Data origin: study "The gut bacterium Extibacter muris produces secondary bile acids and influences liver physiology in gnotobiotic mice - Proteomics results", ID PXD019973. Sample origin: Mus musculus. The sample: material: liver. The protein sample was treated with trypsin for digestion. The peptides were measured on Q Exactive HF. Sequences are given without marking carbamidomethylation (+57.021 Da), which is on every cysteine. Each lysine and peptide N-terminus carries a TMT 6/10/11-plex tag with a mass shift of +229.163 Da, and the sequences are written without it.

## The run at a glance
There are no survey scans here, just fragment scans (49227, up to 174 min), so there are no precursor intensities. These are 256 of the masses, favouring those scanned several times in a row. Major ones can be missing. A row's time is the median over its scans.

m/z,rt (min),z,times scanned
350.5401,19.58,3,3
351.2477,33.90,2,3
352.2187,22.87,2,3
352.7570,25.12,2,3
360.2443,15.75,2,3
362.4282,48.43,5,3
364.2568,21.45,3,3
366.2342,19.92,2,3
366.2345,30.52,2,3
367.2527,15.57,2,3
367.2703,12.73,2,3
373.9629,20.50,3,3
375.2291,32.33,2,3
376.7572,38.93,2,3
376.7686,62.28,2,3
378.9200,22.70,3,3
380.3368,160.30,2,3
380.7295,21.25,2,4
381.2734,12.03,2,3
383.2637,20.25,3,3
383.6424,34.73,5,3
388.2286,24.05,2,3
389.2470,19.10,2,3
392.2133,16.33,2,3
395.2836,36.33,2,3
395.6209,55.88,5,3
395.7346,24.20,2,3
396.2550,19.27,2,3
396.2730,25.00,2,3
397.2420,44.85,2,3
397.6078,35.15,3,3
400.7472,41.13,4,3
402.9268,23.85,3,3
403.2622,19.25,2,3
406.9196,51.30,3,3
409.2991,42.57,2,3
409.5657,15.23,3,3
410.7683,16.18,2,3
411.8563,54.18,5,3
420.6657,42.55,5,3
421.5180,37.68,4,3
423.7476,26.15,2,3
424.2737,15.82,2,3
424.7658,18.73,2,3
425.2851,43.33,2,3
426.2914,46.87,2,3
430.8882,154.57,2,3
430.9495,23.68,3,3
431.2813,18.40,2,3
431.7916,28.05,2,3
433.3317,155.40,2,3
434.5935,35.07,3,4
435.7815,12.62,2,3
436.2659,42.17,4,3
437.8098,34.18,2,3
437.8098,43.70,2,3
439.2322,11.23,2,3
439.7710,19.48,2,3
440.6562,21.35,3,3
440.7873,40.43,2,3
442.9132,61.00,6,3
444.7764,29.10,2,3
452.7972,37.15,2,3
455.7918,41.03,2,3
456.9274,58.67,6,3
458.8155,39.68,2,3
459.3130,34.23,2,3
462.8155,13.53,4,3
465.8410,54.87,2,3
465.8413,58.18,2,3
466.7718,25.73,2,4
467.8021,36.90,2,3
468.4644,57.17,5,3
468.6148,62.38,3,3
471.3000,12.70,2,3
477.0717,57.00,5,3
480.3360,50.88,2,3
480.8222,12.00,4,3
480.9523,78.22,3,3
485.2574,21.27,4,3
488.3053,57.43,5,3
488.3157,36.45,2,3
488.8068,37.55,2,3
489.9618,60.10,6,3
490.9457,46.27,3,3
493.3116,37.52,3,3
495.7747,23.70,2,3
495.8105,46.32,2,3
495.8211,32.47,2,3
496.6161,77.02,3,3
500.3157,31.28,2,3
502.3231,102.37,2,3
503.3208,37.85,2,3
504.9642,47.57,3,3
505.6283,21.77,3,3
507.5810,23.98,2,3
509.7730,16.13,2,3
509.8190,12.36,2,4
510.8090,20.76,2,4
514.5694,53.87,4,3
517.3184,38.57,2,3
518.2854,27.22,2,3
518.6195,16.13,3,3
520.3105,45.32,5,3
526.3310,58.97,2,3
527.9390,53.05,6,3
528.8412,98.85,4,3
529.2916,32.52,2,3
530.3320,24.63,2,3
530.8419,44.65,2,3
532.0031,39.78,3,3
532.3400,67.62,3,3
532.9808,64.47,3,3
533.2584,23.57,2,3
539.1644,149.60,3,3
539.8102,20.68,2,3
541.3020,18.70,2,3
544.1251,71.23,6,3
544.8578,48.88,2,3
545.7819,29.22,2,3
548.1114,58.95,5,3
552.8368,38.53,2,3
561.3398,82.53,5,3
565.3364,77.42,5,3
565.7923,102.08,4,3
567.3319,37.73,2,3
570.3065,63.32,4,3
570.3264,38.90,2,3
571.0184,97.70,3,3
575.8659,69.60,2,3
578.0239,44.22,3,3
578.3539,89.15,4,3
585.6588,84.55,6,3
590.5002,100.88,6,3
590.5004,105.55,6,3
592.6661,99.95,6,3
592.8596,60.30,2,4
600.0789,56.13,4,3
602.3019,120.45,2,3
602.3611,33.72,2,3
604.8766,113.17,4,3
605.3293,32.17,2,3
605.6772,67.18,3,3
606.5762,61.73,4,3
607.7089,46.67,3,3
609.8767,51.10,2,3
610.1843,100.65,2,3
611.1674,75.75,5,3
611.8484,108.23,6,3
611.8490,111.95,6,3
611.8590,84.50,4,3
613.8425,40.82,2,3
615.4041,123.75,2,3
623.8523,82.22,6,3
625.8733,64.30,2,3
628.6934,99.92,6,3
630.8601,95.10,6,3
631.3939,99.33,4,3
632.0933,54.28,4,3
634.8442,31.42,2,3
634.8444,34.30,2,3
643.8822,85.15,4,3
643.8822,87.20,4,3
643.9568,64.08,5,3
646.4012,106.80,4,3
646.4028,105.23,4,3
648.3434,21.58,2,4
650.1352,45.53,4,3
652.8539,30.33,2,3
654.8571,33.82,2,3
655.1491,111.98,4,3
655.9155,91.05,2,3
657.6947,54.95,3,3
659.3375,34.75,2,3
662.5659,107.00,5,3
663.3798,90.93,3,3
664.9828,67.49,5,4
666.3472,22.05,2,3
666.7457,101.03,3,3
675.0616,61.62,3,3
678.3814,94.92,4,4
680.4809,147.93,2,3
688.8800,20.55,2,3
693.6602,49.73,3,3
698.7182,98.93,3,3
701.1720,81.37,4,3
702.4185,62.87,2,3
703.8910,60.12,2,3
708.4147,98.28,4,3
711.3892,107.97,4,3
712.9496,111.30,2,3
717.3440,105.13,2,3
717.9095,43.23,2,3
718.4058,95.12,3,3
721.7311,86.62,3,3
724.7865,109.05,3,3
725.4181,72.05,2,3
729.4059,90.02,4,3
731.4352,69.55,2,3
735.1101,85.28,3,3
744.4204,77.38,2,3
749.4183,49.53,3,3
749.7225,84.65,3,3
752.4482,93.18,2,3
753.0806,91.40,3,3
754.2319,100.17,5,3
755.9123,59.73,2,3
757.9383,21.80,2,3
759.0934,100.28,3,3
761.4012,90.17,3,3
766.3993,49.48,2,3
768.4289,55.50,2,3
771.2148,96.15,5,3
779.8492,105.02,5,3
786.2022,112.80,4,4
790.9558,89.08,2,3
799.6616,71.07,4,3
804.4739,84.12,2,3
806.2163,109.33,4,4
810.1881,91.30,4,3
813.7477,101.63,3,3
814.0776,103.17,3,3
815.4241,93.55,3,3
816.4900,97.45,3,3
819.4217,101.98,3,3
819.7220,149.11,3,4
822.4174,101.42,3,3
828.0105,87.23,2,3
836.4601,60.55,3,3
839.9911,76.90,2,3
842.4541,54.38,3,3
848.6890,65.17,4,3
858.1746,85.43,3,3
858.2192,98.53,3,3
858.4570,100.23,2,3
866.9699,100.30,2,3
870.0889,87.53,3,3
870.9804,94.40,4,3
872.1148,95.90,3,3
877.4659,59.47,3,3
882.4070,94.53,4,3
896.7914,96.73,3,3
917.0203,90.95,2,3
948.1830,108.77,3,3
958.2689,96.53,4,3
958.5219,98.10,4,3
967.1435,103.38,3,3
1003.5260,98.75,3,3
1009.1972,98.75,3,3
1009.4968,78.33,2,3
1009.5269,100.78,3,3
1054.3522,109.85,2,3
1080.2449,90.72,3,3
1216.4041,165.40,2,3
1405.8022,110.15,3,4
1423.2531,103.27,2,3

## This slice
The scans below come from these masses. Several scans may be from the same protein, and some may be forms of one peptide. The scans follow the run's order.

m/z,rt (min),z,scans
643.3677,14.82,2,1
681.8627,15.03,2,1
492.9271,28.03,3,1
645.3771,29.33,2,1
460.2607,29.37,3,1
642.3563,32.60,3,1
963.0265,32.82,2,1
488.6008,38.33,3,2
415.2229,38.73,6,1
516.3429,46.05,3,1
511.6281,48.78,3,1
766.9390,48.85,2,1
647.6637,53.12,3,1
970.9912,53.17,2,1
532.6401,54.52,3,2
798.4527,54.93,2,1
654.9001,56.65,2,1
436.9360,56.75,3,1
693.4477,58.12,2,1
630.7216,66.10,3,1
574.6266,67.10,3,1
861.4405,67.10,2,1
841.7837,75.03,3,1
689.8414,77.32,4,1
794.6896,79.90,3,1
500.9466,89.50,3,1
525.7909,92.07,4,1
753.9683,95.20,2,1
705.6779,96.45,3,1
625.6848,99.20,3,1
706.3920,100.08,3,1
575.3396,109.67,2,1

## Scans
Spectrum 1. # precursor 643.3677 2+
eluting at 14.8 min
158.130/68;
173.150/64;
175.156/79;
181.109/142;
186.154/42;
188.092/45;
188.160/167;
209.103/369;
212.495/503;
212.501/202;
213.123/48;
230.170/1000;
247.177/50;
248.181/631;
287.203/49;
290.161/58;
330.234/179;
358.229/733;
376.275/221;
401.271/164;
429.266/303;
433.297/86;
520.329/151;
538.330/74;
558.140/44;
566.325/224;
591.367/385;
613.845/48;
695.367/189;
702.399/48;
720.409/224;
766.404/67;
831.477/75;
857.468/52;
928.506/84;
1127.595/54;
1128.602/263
Proposed peptides:
  QAHEASGK (0.99)
Protein: Argininosuccinate lyase (Asl, Q91YI0)
Interpreted peaks:
tag ion 230.17
b1 358.23
y4 591.37
int(AH) 209.10
b2 429.27
b3 566.33
y5 720.41
y1 376.28
b4 695.37
a1 330.23
a2 401.27
y3 520.33
int(AH-28) 181.11
y2 433.30
y7 928.51
a3 538.33
b5 766.40
y6 857.47
y5-18 702.40

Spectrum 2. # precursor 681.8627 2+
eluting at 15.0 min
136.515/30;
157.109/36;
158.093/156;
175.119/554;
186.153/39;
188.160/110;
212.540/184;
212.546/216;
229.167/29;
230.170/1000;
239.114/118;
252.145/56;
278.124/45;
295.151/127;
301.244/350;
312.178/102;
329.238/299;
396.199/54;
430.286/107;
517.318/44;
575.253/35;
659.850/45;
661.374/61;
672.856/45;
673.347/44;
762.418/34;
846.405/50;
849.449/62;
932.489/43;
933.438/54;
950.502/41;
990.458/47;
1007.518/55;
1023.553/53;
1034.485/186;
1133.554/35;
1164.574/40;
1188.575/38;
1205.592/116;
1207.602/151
Proposed peptides:
  VTSSGTSTTHR (0.99)
Protein: Fibrinogen alpha chain (Fga, E9PV24)
Interpreted peaks:
tag ion 230.17
y1 175.12
a1 301.24
b1 329.24
y10 1034.49
y1-17 158.09
y2-17 295.15
int(TH) 239.11
b2 430.29
y2 312.18
b7 849.45
b5 661.37
y3-17 396.20
y9 933.44
y8 846.41
precursor-18^2 672.86
precursor-17^2 673.35
b3 517.32
b8-18 932.49
b8 950.50
y1-18 157.11
b6 762.42

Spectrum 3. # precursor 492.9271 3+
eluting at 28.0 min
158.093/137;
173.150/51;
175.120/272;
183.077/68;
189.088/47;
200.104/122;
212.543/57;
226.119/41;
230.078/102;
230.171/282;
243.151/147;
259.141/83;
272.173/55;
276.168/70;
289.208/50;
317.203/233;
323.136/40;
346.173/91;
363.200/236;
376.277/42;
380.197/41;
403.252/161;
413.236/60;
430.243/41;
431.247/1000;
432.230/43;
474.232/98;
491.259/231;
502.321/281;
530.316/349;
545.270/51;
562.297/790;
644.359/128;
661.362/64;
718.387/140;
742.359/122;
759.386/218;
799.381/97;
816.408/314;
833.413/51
Proposed peptides:
  SNVNDGVAQSTR (0.99)
Protein: Triosephosphate isomerase (Tpi1, P17751)
Interpreted peaks:
b2 431.25
y5 562.30
b3 530.32
b6 816.41
tag ion 230.17
a3 502.32
y1 175.12
y3 363.20
b1 317.20
y4 491.26
b5 759.39
a2 403.25
y7 718.39
y1-17 158.09
b4 644.36
int(AQ) 200.10
b5-17 742.36
int(ND) 230.08
y9^2 474.23
b6-17 799.38
y3-17 346.17
y2-17 259.14
y2 276.17
y6 661.36
b2-18 413.24
y5-17 545.27
y8 833.41
a1 289.21
int(ST) 189.09

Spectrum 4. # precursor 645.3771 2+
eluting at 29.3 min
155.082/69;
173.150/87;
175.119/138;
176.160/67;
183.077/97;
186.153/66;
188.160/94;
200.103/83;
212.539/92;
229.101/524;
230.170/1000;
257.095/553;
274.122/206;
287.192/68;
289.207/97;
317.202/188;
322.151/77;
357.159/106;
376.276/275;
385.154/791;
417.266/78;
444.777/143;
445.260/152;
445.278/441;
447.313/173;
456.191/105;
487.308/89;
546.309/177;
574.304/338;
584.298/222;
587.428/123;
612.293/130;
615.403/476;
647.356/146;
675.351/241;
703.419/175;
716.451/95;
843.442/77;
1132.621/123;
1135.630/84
Proposed peptides:
  SQETPAAK (0.99)
Protein: U1 small nuclear ribonucleoprotein A (Snrpa, Q62189)
Interpreted peaks:
tag ion 230.17
y4 615.40
b3 574.30
y1 376.28
b4 675.35
b1 317.20
a3 546.31
y2 447.31
b2 445.26
a4 647.36
a1 289.21
y5 716.45
a2 417.27
b6 843.44

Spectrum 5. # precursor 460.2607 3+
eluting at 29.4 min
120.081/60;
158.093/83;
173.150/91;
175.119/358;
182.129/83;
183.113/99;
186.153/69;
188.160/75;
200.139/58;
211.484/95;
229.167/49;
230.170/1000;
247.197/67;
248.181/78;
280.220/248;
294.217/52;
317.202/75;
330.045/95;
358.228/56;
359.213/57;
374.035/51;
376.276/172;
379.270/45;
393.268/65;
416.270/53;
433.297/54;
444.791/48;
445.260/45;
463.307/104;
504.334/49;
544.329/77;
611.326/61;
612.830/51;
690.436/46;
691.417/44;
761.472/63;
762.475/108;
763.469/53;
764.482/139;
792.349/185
Proposed peptides:
  KPTMCQR (0.90)
Protein: Protein disulfide isomerase Creld2 (Creld2, Q9CYA0)
Interpreted peaks:
tag ion 230.17
y1 175.12
y6 792.35
y1-17 158.09
b3^2 393.27
b1^2 294.22

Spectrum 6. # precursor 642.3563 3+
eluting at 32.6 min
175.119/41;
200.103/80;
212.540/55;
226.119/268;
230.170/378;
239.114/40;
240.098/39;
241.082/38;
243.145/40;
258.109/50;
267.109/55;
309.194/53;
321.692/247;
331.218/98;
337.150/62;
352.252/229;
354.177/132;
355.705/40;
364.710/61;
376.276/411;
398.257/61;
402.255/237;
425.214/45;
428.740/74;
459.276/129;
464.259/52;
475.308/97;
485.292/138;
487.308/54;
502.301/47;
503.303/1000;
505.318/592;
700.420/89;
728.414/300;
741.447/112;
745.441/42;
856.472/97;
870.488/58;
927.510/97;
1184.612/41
Proposed peptides:
  TATPQQAQEVHEK (0.99)
Protein: Triosephosphate isomerase (Tpi1, P17751)
Interpreted peaks:
b3 503.30
y2 505.32
y1 376.28
tag ion 230.17
b5 728.41
int(PQ) 226.12
y3^2 321.69
b2 402.26
b3-18 485.29
int(PQQ) 354.18
y4 741.45
b1 331.22
b6 856.47
b7 927.51
a3 475.31
a5 700.42
int(QA) 200.10
y5 870.49
int(HE) 267.11
y2-18 487.31
int(QE) 258.11
int(PQQA) 425.21
b9 1184.61
int(HE-28) 239.11
int(QE-18) 240.10

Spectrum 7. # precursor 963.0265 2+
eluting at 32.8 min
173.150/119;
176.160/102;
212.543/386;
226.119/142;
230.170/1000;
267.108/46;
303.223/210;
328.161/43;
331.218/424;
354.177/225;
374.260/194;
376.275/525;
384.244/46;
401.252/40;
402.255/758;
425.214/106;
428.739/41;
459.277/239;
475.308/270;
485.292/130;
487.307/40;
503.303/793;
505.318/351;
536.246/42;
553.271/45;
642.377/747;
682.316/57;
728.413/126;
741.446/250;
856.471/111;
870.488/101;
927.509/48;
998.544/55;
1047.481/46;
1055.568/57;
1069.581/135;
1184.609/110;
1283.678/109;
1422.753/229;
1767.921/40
The same neutral mass as scan 6, in a different charge state and at about the same time. Recurring here: that scan's b5, b6, b7, b9, y1, y2, y4 and y5.
Proposed peptides:
  TATPQQAQEVHEK (0.99)
Protein: Triosephosphate isomerase (Tpi1, P17751)
Interpreted peaks:
tag ion 230.17
b3 503.30
b2 402.26
y3 642.38
y1 376.28
b1 331.22
y2 505.32
a3 475.31
y4 741.45
y10 1422.75
int(PQQ) 354.18
a1 303.22
a2 374.26
int(PQ) 226.12
y7 1069.58
b3-18 485.29
b5 728.41
b6 856.47
b9 1184.61
b10 1283.68
int(PQQA) 425.21
y5 870.49
int(PQQAQE) 682.32
b8 1055.57
y6 998.54
b7 927.51
int(HE) 267.11
b2-18 384.24
int(PQQAQ) 553.27
int(QQA) 328.16
y2-18 487.31

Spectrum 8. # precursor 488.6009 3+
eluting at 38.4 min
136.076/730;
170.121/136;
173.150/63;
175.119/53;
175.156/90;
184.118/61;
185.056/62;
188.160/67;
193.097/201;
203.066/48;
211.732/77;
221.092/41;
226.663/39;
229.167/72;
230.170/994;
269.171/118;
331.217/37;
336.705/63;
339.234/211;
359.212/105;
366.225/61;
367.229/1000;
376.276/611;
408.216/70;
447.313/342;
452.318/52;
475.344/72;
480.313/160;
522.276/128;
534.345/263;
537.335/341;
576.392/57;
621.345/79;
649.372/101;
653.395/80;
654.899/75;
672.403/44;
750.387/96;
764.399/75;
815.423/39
Proposed peptides:
  HIGYDDSAK (0.99)
Protein: S-adenosylmethionine synthase isoform type-1 (Mat1a, Q91X83)
Interpreted peaks:
b1 367.23
tag ion 230.17
immonium Y 136.08
y1 376.28
y2 447.31
b3 537.34
y3 534.35
a1 339.23
int(GY-28) 193.10
b2 480.31
b3^2 269.17
y4 649.37
y5 764.40
b5^2 408.22
int(DS-18) 185.06
b1^2 184.12
a2 452.32
int(DS) 203.07
int(GY) 221.09
b5 815.42

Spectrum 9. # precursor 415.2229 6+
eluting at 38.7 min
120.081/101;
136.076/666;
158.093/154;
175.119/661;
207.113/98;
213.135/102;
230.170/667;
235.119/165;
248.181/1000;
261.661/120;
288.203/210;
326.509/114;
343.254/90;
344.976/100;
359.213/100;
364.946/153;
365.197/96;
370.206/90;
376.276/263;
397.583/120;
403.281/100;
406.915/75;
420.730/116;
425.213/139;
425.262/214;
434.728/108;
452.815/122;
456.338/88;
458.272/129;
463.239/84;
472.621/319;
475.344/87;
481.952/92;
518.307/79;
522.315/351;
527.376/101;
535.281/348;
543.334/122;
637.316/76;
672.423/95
Proposed peptides:
  SRHEEHERPPFVAYPHLR (0.90)
Protein: Cytochrome c oxidase subunit 6A1, mitochondrial (Cox6a1, P43024)
Interpreted peaks:
tag ion 230.17
immonium Y 136.08
y1 175.12
y4 522.32
y3 425.26
y2 288.20
y1-17 158.09
y4^2 261.66
b5^2 434.73
y3^2 213.14
immonium F 120.08
b4^2 370.21
b9^3 463.24
b8-17^2 637.32

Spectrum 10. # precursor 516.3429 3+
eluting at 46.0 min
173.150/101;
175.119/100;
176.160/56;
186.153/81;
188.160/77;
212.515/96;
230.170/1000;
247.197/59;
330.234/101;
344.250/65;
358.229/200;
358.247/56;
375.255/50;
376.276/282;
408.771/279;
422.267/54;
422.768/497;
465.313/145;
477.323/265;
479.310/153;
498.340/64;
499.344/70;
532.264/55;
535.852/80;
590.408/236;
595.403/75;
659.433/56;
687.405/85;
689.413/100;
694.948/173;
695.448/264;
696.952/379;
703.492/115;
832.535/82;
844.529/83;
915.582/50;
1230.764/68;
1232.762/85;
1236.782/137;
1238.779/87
Proposed peptides:
  QKEILTK (0.99)
Protein: Apolipoprotein C-I (Apoc1, P34928)
Interpreted peaks:
tag ion 230.17
b3^2 422.77
y1 376.28
y2 477.32
y3 590.41
b1 358.23
b4^2 479.31
y4 703.49
a1 330.23
b3 844.53
y5 832.54
b5^2 535.85
y6^2 595.40
b2^2 358.25

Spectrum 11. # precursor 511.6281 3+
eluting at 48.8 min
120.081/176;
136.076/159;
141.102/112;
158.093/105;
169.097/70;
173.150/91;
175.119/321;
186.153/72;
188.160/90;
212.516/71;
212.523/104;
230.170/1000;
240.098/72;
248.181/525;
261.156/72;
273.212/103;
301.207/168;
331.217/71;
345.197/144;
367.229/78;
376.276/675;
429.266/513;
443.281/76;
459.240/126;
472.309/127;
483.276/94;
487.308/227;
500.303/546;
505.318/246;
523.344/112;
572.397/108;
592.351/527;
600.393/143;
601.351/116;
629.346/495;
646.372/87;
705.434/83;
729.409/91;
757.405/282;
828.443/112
Proposed peptides:
  AQAEQALSEK (0.99)
Protein: Melanoma inhibitory activity protein 2 (Mia2, Q91ZV0)
Interpreted peaks:
tag ion 230.17
y1 376.28
b3 500.30
y3 592.35
b2 429.27
b4 629.35
b5 757.41
y2 505.32
y2-18 487.31
b1 301.21
y7^3 345.20
a3 472.31
a4 601.35
b6 828.44
a1 273.21
b3-17 483.28
a5 729.41
y4 705.43

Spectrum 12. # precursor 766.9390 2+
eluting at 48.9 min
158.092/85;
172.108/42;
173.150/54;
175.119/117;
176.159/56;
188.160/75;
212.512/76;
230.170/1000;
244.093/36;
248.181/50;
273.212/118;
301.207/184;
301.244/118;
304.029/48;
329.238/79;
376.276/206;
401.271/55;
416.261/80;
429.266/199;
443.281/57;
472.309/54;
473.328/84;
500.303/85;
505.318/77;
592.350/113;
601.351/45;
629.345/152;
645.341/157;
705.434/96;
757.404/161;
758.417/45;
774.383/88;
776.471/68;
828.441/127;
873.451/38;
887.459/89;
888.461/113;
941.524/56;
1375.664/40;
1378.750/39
The same neutral mass as scan 11, at another charge and at about the same time. Recurring here: scan 11's b3, b4, b5, b6, y1, y2, y3 and y4.
Proposed peptides:
  AQAEQALSEK (0.99)
Protein: Melanoma inhibitory activity protein 2 (Mia2, Q91ZV0)
Interpreted peaks:
tag ion 230.17
y1 376.28
b2 429.27
b1 301.21
b5 757.40
b4 629.35
b6 828.44
a1 273.21
y3 592.35
y4 705.43
b3 500.30
y2 505.32
y5 776.47
b7 941.52
a2 401.27
a3 472.31
a4 601.35
precursor-17^2 758.42
Probably co-isolated: VNSDEVGGEALGR/2 at m/z 766.40, with y1 175.12, y4 416.26, b2 443.28, b4 645.34, b5 774.38, b6 873.45, y9 887.46

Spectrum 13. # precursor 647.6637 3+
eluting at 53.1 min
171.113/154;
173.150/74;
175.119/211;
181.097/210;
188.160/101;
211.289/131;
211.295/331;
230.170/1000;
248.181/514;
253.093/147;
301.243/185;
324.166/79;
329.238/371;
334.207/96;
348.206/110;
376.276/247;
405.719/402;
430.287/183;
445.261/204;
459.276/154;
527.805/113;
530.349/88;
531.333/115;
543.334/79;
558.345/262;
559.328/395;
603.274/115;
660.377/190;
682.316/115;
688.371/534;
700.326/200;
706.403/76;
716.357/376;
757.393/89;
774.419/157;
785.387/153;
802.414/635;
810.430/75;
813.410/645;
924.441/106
Proposed peptides:
  VTEENPTQPPSREDL (0.99)
Protein: Protein disulfide isomerase Creld2 (Creld2, Q9CYA0)
Interpreted peaks:
tag ion 230.17
y7 813.41
b5 802.41
b4 688.37
b3 559.33
y6 716.36
b1 329.24
a4 660.38
a1 301.24
b2 430.29
a5 774.42
b5-17 785.39
a3 531.33
int(PPSRED) 682.32
y8-17 924.44

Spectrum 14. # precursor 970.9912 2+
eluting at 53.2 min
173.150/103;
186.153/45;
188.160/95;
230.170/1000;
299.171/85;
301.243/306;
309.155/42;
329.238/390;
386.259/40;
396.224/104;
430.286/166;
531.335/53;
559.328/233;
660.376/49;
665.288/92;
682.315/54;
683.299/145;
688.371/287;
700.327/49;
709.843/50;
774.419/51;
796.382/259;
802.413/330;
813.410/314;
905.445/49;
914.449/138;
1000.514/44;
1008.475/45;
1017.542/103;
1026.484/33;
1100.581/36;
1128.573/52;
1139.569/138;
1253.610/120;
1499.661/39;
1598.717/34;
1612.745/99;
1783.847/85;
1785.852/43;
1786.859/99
Same neutral mass as scan 13, in a different charge state and at about the same time. Shared peaks include scan 13's b1, b2, b3, b4, b5 and y7.
Proposed peptides:
  VTEENPTQPPSREDL (0.99)
Protein: Protein disulfide isomerase Creld2 (Creld2, Q9CYA0)
Interpreted peaks:
tag ion 230.17
b1 329.24
b5 802.41
y7 813.41
a1 301.24
b4 688.37
y7-17 796.38
b3 559.33
b2 430.29
y10 1139.57
y11 1253.61
y14 1612.75
int(PPSRED) 682.32
a3 531.34
b8 1128.57
a5 774.42
a4 660.38
b14^2 905.45
b7 1000.51
a8 1100.58

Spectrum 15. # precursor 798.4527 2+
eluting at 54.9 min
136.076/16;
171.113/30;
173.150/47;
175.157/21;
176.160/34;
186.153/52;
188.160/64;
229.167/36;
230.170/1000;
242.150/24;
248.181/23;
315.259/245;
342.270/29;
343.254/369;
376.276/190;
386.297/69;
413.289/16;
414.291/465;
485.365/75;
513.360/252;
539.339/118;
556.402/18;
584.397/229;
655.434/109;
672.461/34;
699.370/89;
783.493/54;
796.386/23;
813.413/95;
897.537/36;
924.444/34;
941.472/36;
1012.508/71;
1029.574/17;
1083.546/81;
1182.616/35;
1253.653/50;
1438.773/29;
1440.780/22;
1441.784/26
Proposed peptides:
  IAVAAQNCYK (0.99)
Protein: Triosephosphate isomerase (Tpi1, P17751)
Interpreted peaks:
tag ion 230.17
b2 414.29
b1 343.25
b3 513.36
a1 315.26
b4 584.40
y1 376.28
y2 539.34
b5 655.43
y4 813.41
y3 699.37
y7 1083.55
a3 485.37
y6 1012.51
a2 386.30
b6 783.49
y9 1253.65
y5 941.47
b7 897.54
y8 1182.62
y5-17 924.44
int(AV) 171.11
int(AVA) 242.15
y4-17 796.39
a4 556.40
immonium Y 136.08

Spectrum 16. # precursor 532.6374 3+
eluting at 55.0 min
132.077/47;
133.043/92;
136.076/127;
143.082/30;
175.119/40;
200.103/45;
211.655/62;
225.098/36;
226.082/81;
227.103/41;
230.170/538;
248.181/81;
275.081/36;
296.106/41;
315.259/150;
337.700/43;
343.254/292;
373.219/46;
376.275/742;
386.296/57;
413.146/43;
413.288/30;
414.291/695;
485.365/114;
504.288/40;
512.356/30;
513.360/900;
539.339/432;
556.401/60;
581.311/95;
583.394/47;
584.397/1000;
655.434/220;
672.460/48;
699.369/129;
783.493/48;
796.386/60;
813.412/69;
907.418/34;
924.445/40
The same neutral mass as scan 15, in a different charge state and at about the same time. Shared peaks include scan 15's b3, b4, b5, b6, y1, y2, y3 and y4.
Proposed peptides:
  IAVAAQNCYK (0.99)
Protein: Triosephosphate isomerase (Tpi1, P17751)
Interpreted peaks:
b4 584.40
b3 513.36
y1 376.28
b2 414.29
tag ion 230.17
y2 539.34
b1 343.25
b5 655.43
a1 315.26
y3 699.37
immonium Y 136.08
a3 485.37
immonium C(cam) 133.04
y4 813.41
a4 556.40
y4-17 796.39
a2 386.30
b6 783.49
int(AQ) 200.10
y5-17 924.45
int(NC) 275.08
int(AA) 143.08

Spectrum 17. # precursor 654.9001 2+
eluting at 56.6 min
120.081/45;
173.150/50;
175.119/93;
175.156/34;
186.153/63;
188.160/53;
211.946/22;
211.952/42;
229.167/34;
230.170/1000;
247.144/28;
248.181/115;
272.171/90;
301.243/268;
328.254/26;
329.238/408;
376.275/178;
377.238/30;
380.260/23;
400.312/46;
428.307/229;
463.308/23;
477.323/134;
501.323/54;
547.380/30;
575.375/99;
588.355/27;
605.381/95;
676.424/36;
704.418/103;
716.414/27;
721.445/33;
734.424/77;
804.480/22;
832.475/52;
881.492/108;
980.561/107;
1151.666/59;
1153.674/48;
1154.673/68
Proposed peptides:
  VVFEQTK (0.99)
Protein: Triosephosphate isomerase (Tpi1, P17751)
Interpreted peaks:
tag ion 230.17
b1 329.24
a1 301.24
b2 428.31
y1 376.28
y2 477.32
y5 881.49
y6 980.56
b4 704.42
b3 575.38
y3 605.38
y4 734.42
b5 832.48
a2 400.31
immonium F 120.08
a4 676.42
a3 547.38
int(VF) 247.14
y3-17 588.36
y4-18 716.41
a5 804.48

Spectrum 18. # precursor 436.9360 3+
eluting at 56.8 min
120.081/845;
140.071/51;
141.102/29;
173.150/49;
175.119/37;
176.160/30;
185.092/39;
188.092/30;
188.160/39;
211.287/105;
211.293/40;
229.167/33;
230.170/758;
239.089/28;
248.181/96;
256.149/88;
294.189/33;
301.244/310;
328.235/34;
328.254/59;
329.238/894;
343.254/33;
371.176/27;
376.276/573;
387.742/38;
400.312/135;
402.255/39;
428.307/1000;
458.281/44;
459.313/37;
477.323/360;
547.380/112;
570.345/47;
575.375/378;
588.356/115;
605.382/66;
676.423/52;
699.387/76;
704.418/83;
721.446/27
Same neutral mass as scan 17, at another charge and at about the same time. Shared peaks include that scan's b1, b2, b3, b4, y1, y2 and y3.
Proposed peptides:
  VVFEQTK (0.99)
Protein: Triosephosphate isomerase (Tpi1, P17751)
Interpreted peaks:
b2 428.31
b1 329.24
immonium F 120.08
tag ion 230.17
y1 376.28
b3 575.38
y2 477.32
a1 301.24
a2 400.31
y3-17 588.36
a3 547.38
b4 704.42
y3 605.38
a4 676.42
y2-18 459.31
y3-18^2 294.19

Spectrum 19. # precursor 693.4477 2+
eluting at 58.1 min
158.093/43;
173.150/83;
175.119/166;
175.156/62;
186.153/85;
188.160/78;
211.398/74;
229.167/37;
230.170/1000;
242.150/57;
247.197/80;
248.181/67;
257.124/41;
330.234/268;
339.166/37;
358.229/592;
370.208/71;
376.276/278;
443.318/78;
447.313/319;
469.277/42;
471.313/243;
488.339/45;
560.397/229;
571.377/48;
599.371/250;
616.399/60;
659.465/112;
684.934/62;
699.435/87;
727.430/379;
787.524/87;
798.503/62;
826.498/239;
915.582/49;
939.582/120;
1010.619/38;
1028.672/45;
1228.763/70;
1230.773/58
Proposed peptides:
  QLQQVIAK (0.99)
Protein: Fibrinogen alpha chain (Fga, E9PV24)
Interpreted peaks:
tag ion 230.17
b1 358.23
b4 727.43
y2 447.31
y1 376.28
y4^2 330.23
b3 599.37
b2 471.31
b5 826.50
y3 560.40
b6 939.58
y4 659.47
y5 787.52
a4 699.44
a2 443.32
int(LQQ) 370.21
a5 798.50
precursor-17^2 684.93
int(LQ) 242.15
y6 915.58
a3 571.38
y7 1028.67
int(LQQV) 469.28
int(QQ) 257.12
b7 1010.62

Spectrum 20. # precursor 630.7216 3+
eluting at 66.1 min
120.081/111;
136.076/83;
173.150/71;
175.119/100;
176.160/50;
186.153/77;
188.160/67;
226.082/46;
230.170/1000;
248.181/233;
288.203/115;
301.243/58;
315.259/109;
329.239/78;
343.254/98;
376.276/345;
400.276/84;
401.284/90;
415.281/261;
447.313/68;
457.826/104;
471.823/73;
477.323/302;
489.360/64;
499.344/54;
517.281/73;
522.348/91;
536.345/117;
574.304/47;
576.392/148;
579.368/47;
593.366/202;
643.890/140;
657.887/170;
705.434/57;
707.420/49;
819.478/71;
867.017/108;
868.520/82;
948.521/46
Proposed peptides:
  IKELENEVTK (0.99)
Protein: Bone marrow stromal antigen 2 (Bst2, Q8R2Q8)
Interpreted peaks:
tag ion 230.17
y1 376.28
y2 477.32
b3^2 415.28
b6^2 593.37
b7^2 657.89
y3 576.39
b5^2 536.35
a1 315.26
b1 343.25
b4^2 471.82
y5 819.48
y4 705.43
b8^2 707.42
y6 948.52

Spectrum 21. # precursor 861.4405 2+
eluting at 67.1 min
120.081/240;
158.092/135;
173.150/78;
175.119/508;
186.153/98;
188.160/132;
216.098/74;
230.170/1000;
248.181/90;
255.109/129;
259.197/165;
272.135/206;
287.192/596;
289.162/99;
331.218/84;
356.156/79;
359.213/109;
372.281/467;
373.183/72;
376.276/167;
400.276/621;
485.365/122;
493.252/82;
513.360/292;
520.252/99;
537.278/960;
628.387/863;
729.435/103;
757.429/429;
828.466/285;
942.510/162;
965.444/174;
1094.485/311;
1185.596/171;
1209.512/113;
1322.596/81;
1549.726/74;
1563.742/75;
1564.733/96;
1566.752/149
Proposed peptides:
  GLIDEANQDFTNR (0.99)
Protein: Fibrinogen alpha chain (Fga, E9PV24)
Interpreted peaks:
tag ion 230.17
y4 537.28
b4 628.39
b2 400.28
b1 287.19
y1 175.12
a2 372.28
b5 757.43
y9 1094.49
b3 513.36
b6 828.47
immonium F 120.08
y2-17 272.14
y8 965.44
b9 1185.60
a1 259.20
b7 942.51
y1-17 158.09
a3 485.37
y10 1209.51
a5 729.44
y4-17 520.25
y2 289.16
y11 1322.60
int(TN) 216.10
y3-17 373.18

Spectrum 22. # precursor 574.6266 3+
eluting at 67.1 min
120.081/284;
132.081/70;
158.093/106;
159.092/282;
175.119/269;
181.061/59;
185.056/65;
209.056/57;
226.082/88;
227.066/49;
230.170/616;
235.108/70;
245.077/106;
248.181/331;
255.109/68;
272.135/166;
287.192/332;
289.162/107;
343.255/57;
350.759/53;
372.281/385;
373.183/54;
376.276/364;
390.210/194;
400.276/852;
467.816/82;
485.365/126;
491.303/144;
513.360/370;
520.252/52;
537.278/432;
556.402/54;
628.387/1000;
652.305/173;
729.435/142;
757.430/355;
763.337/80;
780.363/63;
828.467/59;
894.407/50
Same neutral mass as scan 21, at another charge and at about the same time. Shared peaks include scan 21's b2, b3, b4, b5, b6, y1, y2 and y4.
Proposed peptides:
  GLIDEANQDFTNR (0.99)
Protein: Fibrinogen alpha chain (Fga, E9PV24)
Interpreted peaks:
b4 628.39
b2 400.28
tag ion 230.17
y4 537.28
a2 372.28
b3 513.36
b5 757.43
b1 287.19
immonium F 120.08
y1 175.12
y3 390.21
y5 652.31
y2-17 272.14
a5 729.44
a3 485.37
y2 289.16
int(DE) 245.08
y1-17 158.09
y6-17 763.34
y6 780.36
b6 828.47
y3-17 373.18
y4-17 520.25
y7 894.41
int(DE-18) 227.07

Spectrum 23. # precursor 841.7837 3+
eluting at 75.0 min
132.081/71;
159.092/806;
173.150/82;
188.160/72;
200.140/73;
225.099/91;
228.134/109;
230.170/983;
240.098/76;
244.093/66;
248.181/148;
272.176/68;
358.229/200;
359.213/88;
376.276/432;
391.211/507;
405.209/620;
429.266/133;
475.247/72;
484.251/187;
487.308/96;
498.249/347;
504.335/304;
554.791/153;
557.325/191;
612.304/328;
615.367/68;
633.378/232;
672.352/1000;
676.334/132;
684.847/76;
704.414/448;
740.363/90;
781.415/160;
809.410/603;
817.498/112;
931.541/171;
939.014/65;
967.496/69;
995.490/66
Proposed peptides:
  QAQDHWLDQQLNIAEQK (0.99)
Protein: Serine/threonine-protein phosphatase CPPED1 (Cpped1, Q8BFS6)
Interpreted peaks:
b4 672.35
tag ion 230.17
immonium W 159.09
b5^2 405.21
b5 809.41
y4 704.41
y1 376.28
b6^2 498.25
b8^2 612.30
y2 504.34
y3 633.38
b1 358.23
b3 557.33
int(QQLN) 484.25
y6 931.54
a5 781.42
b7^2 554.79
b2 429.27
b9^2 676.33
y5 817.50
int(LN) 228.13
y2-17 487.31
b10^2 740.36
int(LN-28) 200.14
a6 967.50
y3-18 615.37
b6 995.49
int(QD) 244.09

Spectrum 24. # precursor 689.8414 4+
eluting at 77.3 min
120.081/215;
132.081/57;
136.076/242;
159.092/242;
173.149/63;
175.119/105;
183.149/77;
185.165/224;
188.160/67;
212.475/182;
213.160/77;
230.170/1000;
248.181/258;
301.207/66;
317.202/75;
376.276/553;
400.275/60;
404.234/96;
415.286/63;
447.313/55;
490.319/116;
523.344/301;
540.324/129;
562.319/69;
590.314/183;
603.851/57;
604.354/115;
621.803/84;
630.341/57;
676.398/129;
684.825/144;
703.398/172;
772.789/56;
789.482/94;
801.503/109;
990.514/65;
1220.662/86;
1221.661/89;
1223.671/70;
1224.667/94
Proposed peptides:
  AVLTCSEHDGSPPSEYSWFK picked at isotope +1 (0.90)
Protein: Junctional adhesion molecule A (F11r, O88792)
Interpreted peaks:
tag ion 230.17
y1 376.28
y2 523.34
immonium W 159.09
immonium Y 136.08
immonium F 120.08
b11-18^2 684.83
b9^2 621.80
b1 301.21
b7 990.51
b2 400.28

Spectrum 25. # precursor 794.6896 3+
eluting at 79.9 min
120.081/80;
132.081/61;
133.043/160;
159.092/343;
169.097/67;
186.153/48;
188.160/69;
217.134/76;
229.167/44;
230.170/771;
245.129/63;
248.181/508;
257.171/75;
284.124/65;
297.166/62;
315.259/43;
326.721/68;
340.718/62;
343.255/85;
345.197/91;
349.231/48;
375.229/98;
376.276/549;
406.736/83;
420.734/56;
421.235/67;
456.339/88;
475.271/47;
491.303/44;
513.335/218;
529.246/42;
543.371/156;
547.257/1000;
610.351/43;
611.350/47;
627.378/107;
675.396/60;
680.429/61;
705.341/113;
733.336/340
Proposed peptides:
  DSDWPFCSDDDWNHK (0.90)
Protein: Fibrinogen alpha chain (Fga, E9PV24)
Interpreted peaks:
b3 547.26
tag ion 230.17
y1 376.28
immonium W 159.09
b4 733.34
y2 513.34
immonium C(cam) 133.04
a4 705.34
y3 627.38
b1 345.20
immonium F 120.08
int(PF-28) 217.13
y2^2 257.17
int(PF) 245.13
y3-17 610.35
b3-18 529.25

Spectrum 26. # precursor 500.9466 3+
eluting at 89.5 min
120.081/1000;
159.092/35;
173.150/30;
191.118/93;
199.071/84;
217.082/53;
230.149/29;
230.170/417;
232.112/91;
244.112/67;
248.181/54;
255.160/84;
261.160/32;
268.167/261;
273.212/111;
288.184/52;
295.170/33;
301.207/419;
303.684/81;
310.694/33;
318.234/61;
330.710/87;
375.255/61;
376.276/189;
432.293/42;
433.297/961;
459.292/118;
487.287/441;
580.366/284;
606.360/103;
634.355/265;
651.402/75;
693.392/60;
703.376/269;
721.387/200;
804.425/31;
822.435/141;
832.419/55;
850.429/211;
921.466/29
Proposed peptides:
  AWFSEAFGK (0.99)
Protein: Apolipoprotein C-I (Apoc1, P34928)
Interpreted peaks:
immonium F 120.08
y2 433.30
b2 487.29
b1 301.21
tag ion 230.17
y3 580.37
b4-18 703.38
b3 634.36
b5 850.43
b4 721.39
y1 376.28
a5 822.44
a2 459.29
a1 273.21
a3 606.36
int(SE-18) 199.07
y4 651.40
a4 693.39
b5-18 832.42
int(SE) 217.08
immonium W 159.09
b6 921.47

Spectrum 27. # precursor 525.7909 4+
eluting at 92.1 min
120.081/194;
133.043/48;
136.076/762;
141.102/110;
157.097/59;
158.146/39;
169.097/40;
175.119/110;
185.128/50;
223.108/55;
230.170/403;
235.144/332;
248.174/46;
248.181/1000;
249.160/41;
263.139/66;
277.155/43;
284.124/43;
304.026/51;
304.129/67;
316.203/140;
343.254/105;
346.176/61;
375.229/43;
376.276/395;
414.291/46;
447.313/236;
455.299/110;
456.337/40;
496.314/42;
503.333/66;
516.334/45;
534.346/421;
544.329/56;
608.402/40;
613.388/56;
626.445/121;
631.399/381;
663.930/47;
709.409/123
Proposed peptides: unknown

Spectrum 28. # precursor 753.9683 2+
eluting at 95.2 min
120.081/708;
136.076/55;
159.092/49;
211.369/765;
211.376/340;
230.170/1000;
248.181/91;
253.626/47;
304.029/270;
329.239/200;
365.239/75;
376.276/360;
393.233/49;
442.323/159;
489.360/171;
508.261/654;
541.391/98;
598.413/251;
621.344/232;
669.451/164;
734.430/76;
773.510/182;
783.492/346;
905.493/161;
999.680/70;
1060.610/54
Proposed peptides:
  YDIIGNILK (0.99)
Protein: Neutrophilic granule protein (Ngp, O08692)
Interpreted peaks:
tag ion 230.17
b2 508.26
y1 376.28
b3 621.34
y5 773.51
y2 489.36
b6 905.49
b4 734.43
a1 365.24
y7 999.68
immonium Y 136.08
b1 393.23

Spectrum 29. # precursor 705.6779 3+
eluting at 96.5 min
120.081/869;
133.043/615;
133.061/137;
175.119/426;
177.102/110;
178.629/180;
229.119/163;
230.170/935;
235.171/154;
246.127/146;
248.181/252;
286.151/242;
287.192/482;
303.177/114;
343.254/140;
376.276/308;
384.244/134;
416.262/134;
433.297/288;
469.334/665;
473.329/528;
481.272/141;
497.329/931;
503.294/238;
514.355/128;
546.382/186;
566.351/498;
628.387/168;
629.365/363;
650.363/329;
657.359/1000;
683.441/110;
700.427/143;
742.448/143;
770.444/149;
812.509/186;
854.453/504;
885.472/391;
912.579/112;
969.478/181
Proposed peptides:
  GPLCIDCTDGFFSLQR (0.99)
Protein: Protein disulfide isomerase Creld2 (Creld2, Q9CYA0)
Interpreted peaks:
b4 657.36
tag ion 230.17
b3 497.33
immonium F 120.08
a3 469.33
immonium C(cam) 133.04
y7 854.45
b1 287.19
y1 175.12
b6 885.47
a4 629.37
y5 650.36
y2-17 286.15
y4 503.29
y8 969.48
int(ID) 229.12
b5 770.44
a5 742.45
y3 416.26
b2 384.24
y2 303.18

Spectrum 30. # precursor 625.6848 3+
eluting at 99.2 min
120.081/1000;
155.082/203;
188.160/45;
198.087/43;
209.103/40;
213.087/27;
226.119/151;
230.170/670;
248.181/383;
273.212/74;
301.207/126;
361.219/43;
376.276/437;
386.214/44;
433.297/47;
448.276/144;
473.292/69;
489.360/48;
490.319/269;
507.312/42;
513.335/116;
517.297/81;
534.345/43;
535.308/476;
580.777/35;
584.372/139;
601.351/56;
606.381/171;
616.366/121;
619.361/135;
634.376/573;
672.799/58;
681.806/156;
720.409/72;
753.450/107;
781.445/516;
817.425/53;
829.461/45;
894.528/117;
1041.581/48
Proposed peptides:
  AFSVFLFNTENK (0.99)
Protein: Isopentenyl-diphosphate Delta-isomerase 1 (Idi1, P58044)
Interpreted peaks:
immonium F 120.08
tag ion 230.17
b4 634.38
b5 781.45
b3 535.31
y1 376.28
y2 490.32
a4 606.38
b2 448.28
y3 619.36
b1 301.21
b4-18 616.37
b6 894.53
a5 753.45
b3-18 517.30
a1 273.21
y4 720.41
y2-17 473.29
y3-18 601.35
y5-17 817.43
a3 507.31

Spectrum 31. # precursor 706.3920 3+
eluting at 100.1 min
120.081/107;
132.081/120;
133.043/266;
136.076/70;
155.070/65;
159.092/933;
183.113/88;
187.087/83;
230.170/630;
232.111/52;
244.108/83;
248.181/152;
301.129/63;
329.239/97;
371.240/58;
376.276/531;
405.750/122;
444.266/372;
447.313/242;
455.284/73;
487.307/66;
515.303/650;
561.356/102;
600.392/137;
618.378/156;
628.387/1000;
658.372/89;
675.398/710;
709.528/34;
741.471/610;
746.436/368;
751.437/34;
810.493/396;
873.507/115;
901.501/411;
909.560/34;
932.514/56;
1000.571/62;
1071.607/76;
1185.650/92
Proposed peptides:
  VDAILCVAGGWAGGNAK (0.99)
Protein: Dihydropteridine reductase (Qdpr, Q8BVI4)
Interpreted peaks:
b4 628.39
immonium W 159.09
y5 675.40
b3 515.30
tag ion 230.17
b5 741.47
y1 376.28
b6 901.50
b2 444.27
y6 746.44
immonium C(cam) 133.04
y2 447.31
y4 618.38
a4 600.39
a6 873.51
y3 561.36
b1 329.24
b10 1185.65
y5-17 658.37
int(GW) 244.11
b8 1071.61
a3 487.31
int(GGW) 301.13
b7 1000.57
y7 932.51

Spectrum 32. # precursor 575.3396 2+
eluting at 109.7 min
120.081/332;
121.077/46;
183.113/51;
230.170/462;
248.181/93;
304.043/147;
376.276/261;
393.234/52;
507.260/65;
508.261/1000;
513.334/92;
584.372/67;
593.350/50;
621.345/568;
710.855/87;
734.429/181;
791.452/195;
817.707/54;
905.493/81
Compared with scan 28, this peptide measures about 357.26 Da lighter. Shared peaks include that scan's b1, b2, b3, b4 and b6.
Proposed peptides:
  YDIIGNIL (0.99)
Protein: Neutrophilic granule protein (Ngp, O08692)
Interpreted peaks:
b2 508.26
b3 621.35
tag ion 230.17
b5 791.45
b4 734.43
b6 905.49
b1 393.23
a3 593.35

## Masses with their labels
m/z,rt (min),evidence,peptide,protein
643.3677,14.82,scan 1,QAHEASGK,Asl
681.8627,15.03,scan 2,VTSSGTSTTHR,Fga
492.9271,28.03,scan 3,SNVNDGVAQSTR,Tpi1
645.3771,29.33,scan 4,SQETPAAK,Snrpa
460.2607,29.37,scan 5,KPTMCQR,Creld2
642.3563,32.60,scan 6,TATPQQAQEVHEK,Tpi1
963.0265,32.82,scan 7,TATPQQAQEVHEK,Tpi1
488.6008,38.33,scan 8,HIGYDDSAK,Mat1a
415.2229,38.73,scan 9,SRHEEHERPPFVAYPHLR,Cox6a1
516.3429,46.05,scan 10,QKEILTK,Apoc1
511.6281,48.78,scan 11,AQAEQALSEK,Mia2
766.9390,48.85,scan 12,AQAEQALSEK,Mia2
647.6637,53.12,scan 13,VTEENPTQPPSREDL,Creld2
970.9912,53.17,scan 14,VTEENPTQPPSREDL,Creld2
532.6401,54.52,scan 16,IAVAAQNCYK,Tpi1
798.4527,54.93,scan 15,IAVAAQNCYK,Tpi1
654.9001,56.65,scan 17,VVFEQTK,Tpi1
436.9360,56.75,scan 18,VVFEQTK,Tpi1
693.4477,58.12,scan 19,QLQQVIAK,Fga
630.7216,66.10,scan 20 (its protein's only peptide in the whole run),IKELENEVTK,Bst2 (rests on one peptide)
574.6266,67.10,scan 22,GLIDEANQDFTNR,Fga
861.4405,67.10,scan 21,GLIDEANQDFTNR,Fga
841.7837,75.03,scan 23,QAQDHWLDQQLNIAEQK,Cpped1
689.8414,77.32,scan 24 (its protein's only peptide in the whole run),AVLTCSEHDGSPPSEYSWFK picked at isotope +1,F11r (rests on one peptide)
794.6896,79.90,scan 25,DSDWPFCSDDDWNHK,Fga
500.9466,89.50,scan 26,AWFSEAFGK,Apoc1
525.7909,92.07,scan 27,unlabelled,-
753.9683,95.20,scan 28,YDIIGNILK,Ngp
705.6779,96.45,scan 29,GPLCIDCTDGFFSLQR,Creld2
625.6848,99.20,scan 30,AFSVFLFNTENK,Idi1
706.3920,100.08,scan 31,VDAILCVAGGWAGGNAK,Qdpr
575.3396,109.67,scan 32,YDIIGNIL,Ngp

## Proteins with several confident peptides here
- Scans 2, 19, 21, 22 and 25: 4 peptides of Fibrinogen alpha chain (Fga, E9PV24). These scans cover residues 50-64, 73-85, 204-211 and 396-406 of its 789 residues.
- Scans 3, 6, 7, 15, 16, 17 and 18: 4 peptides of Triosephosphate isomerase (Tpi1, P17751). These scans cover residues 60-69, 143-149, 176-188 and 195-206 of its 249 residues.
- Scans 5, 13, 14 and 29: 3 peptides of Protein disulfide isomerase Creld2 (Creld2, Q9CYA0). These scans cover residues 25-31, 172-187 and 336-350 of its 350 residues.
- Scans 10 and 26: 2 peptides of Apolipoprotein C-I (Apoc1, P34928). These scans cover residues 61-67 and 70-78 of its 88 residues.
- Scans 28 and 32: 2 peptides of Neutrophilic granule protein (Ngp, O08692). These scans cover residues 157-165 of its 167 residues.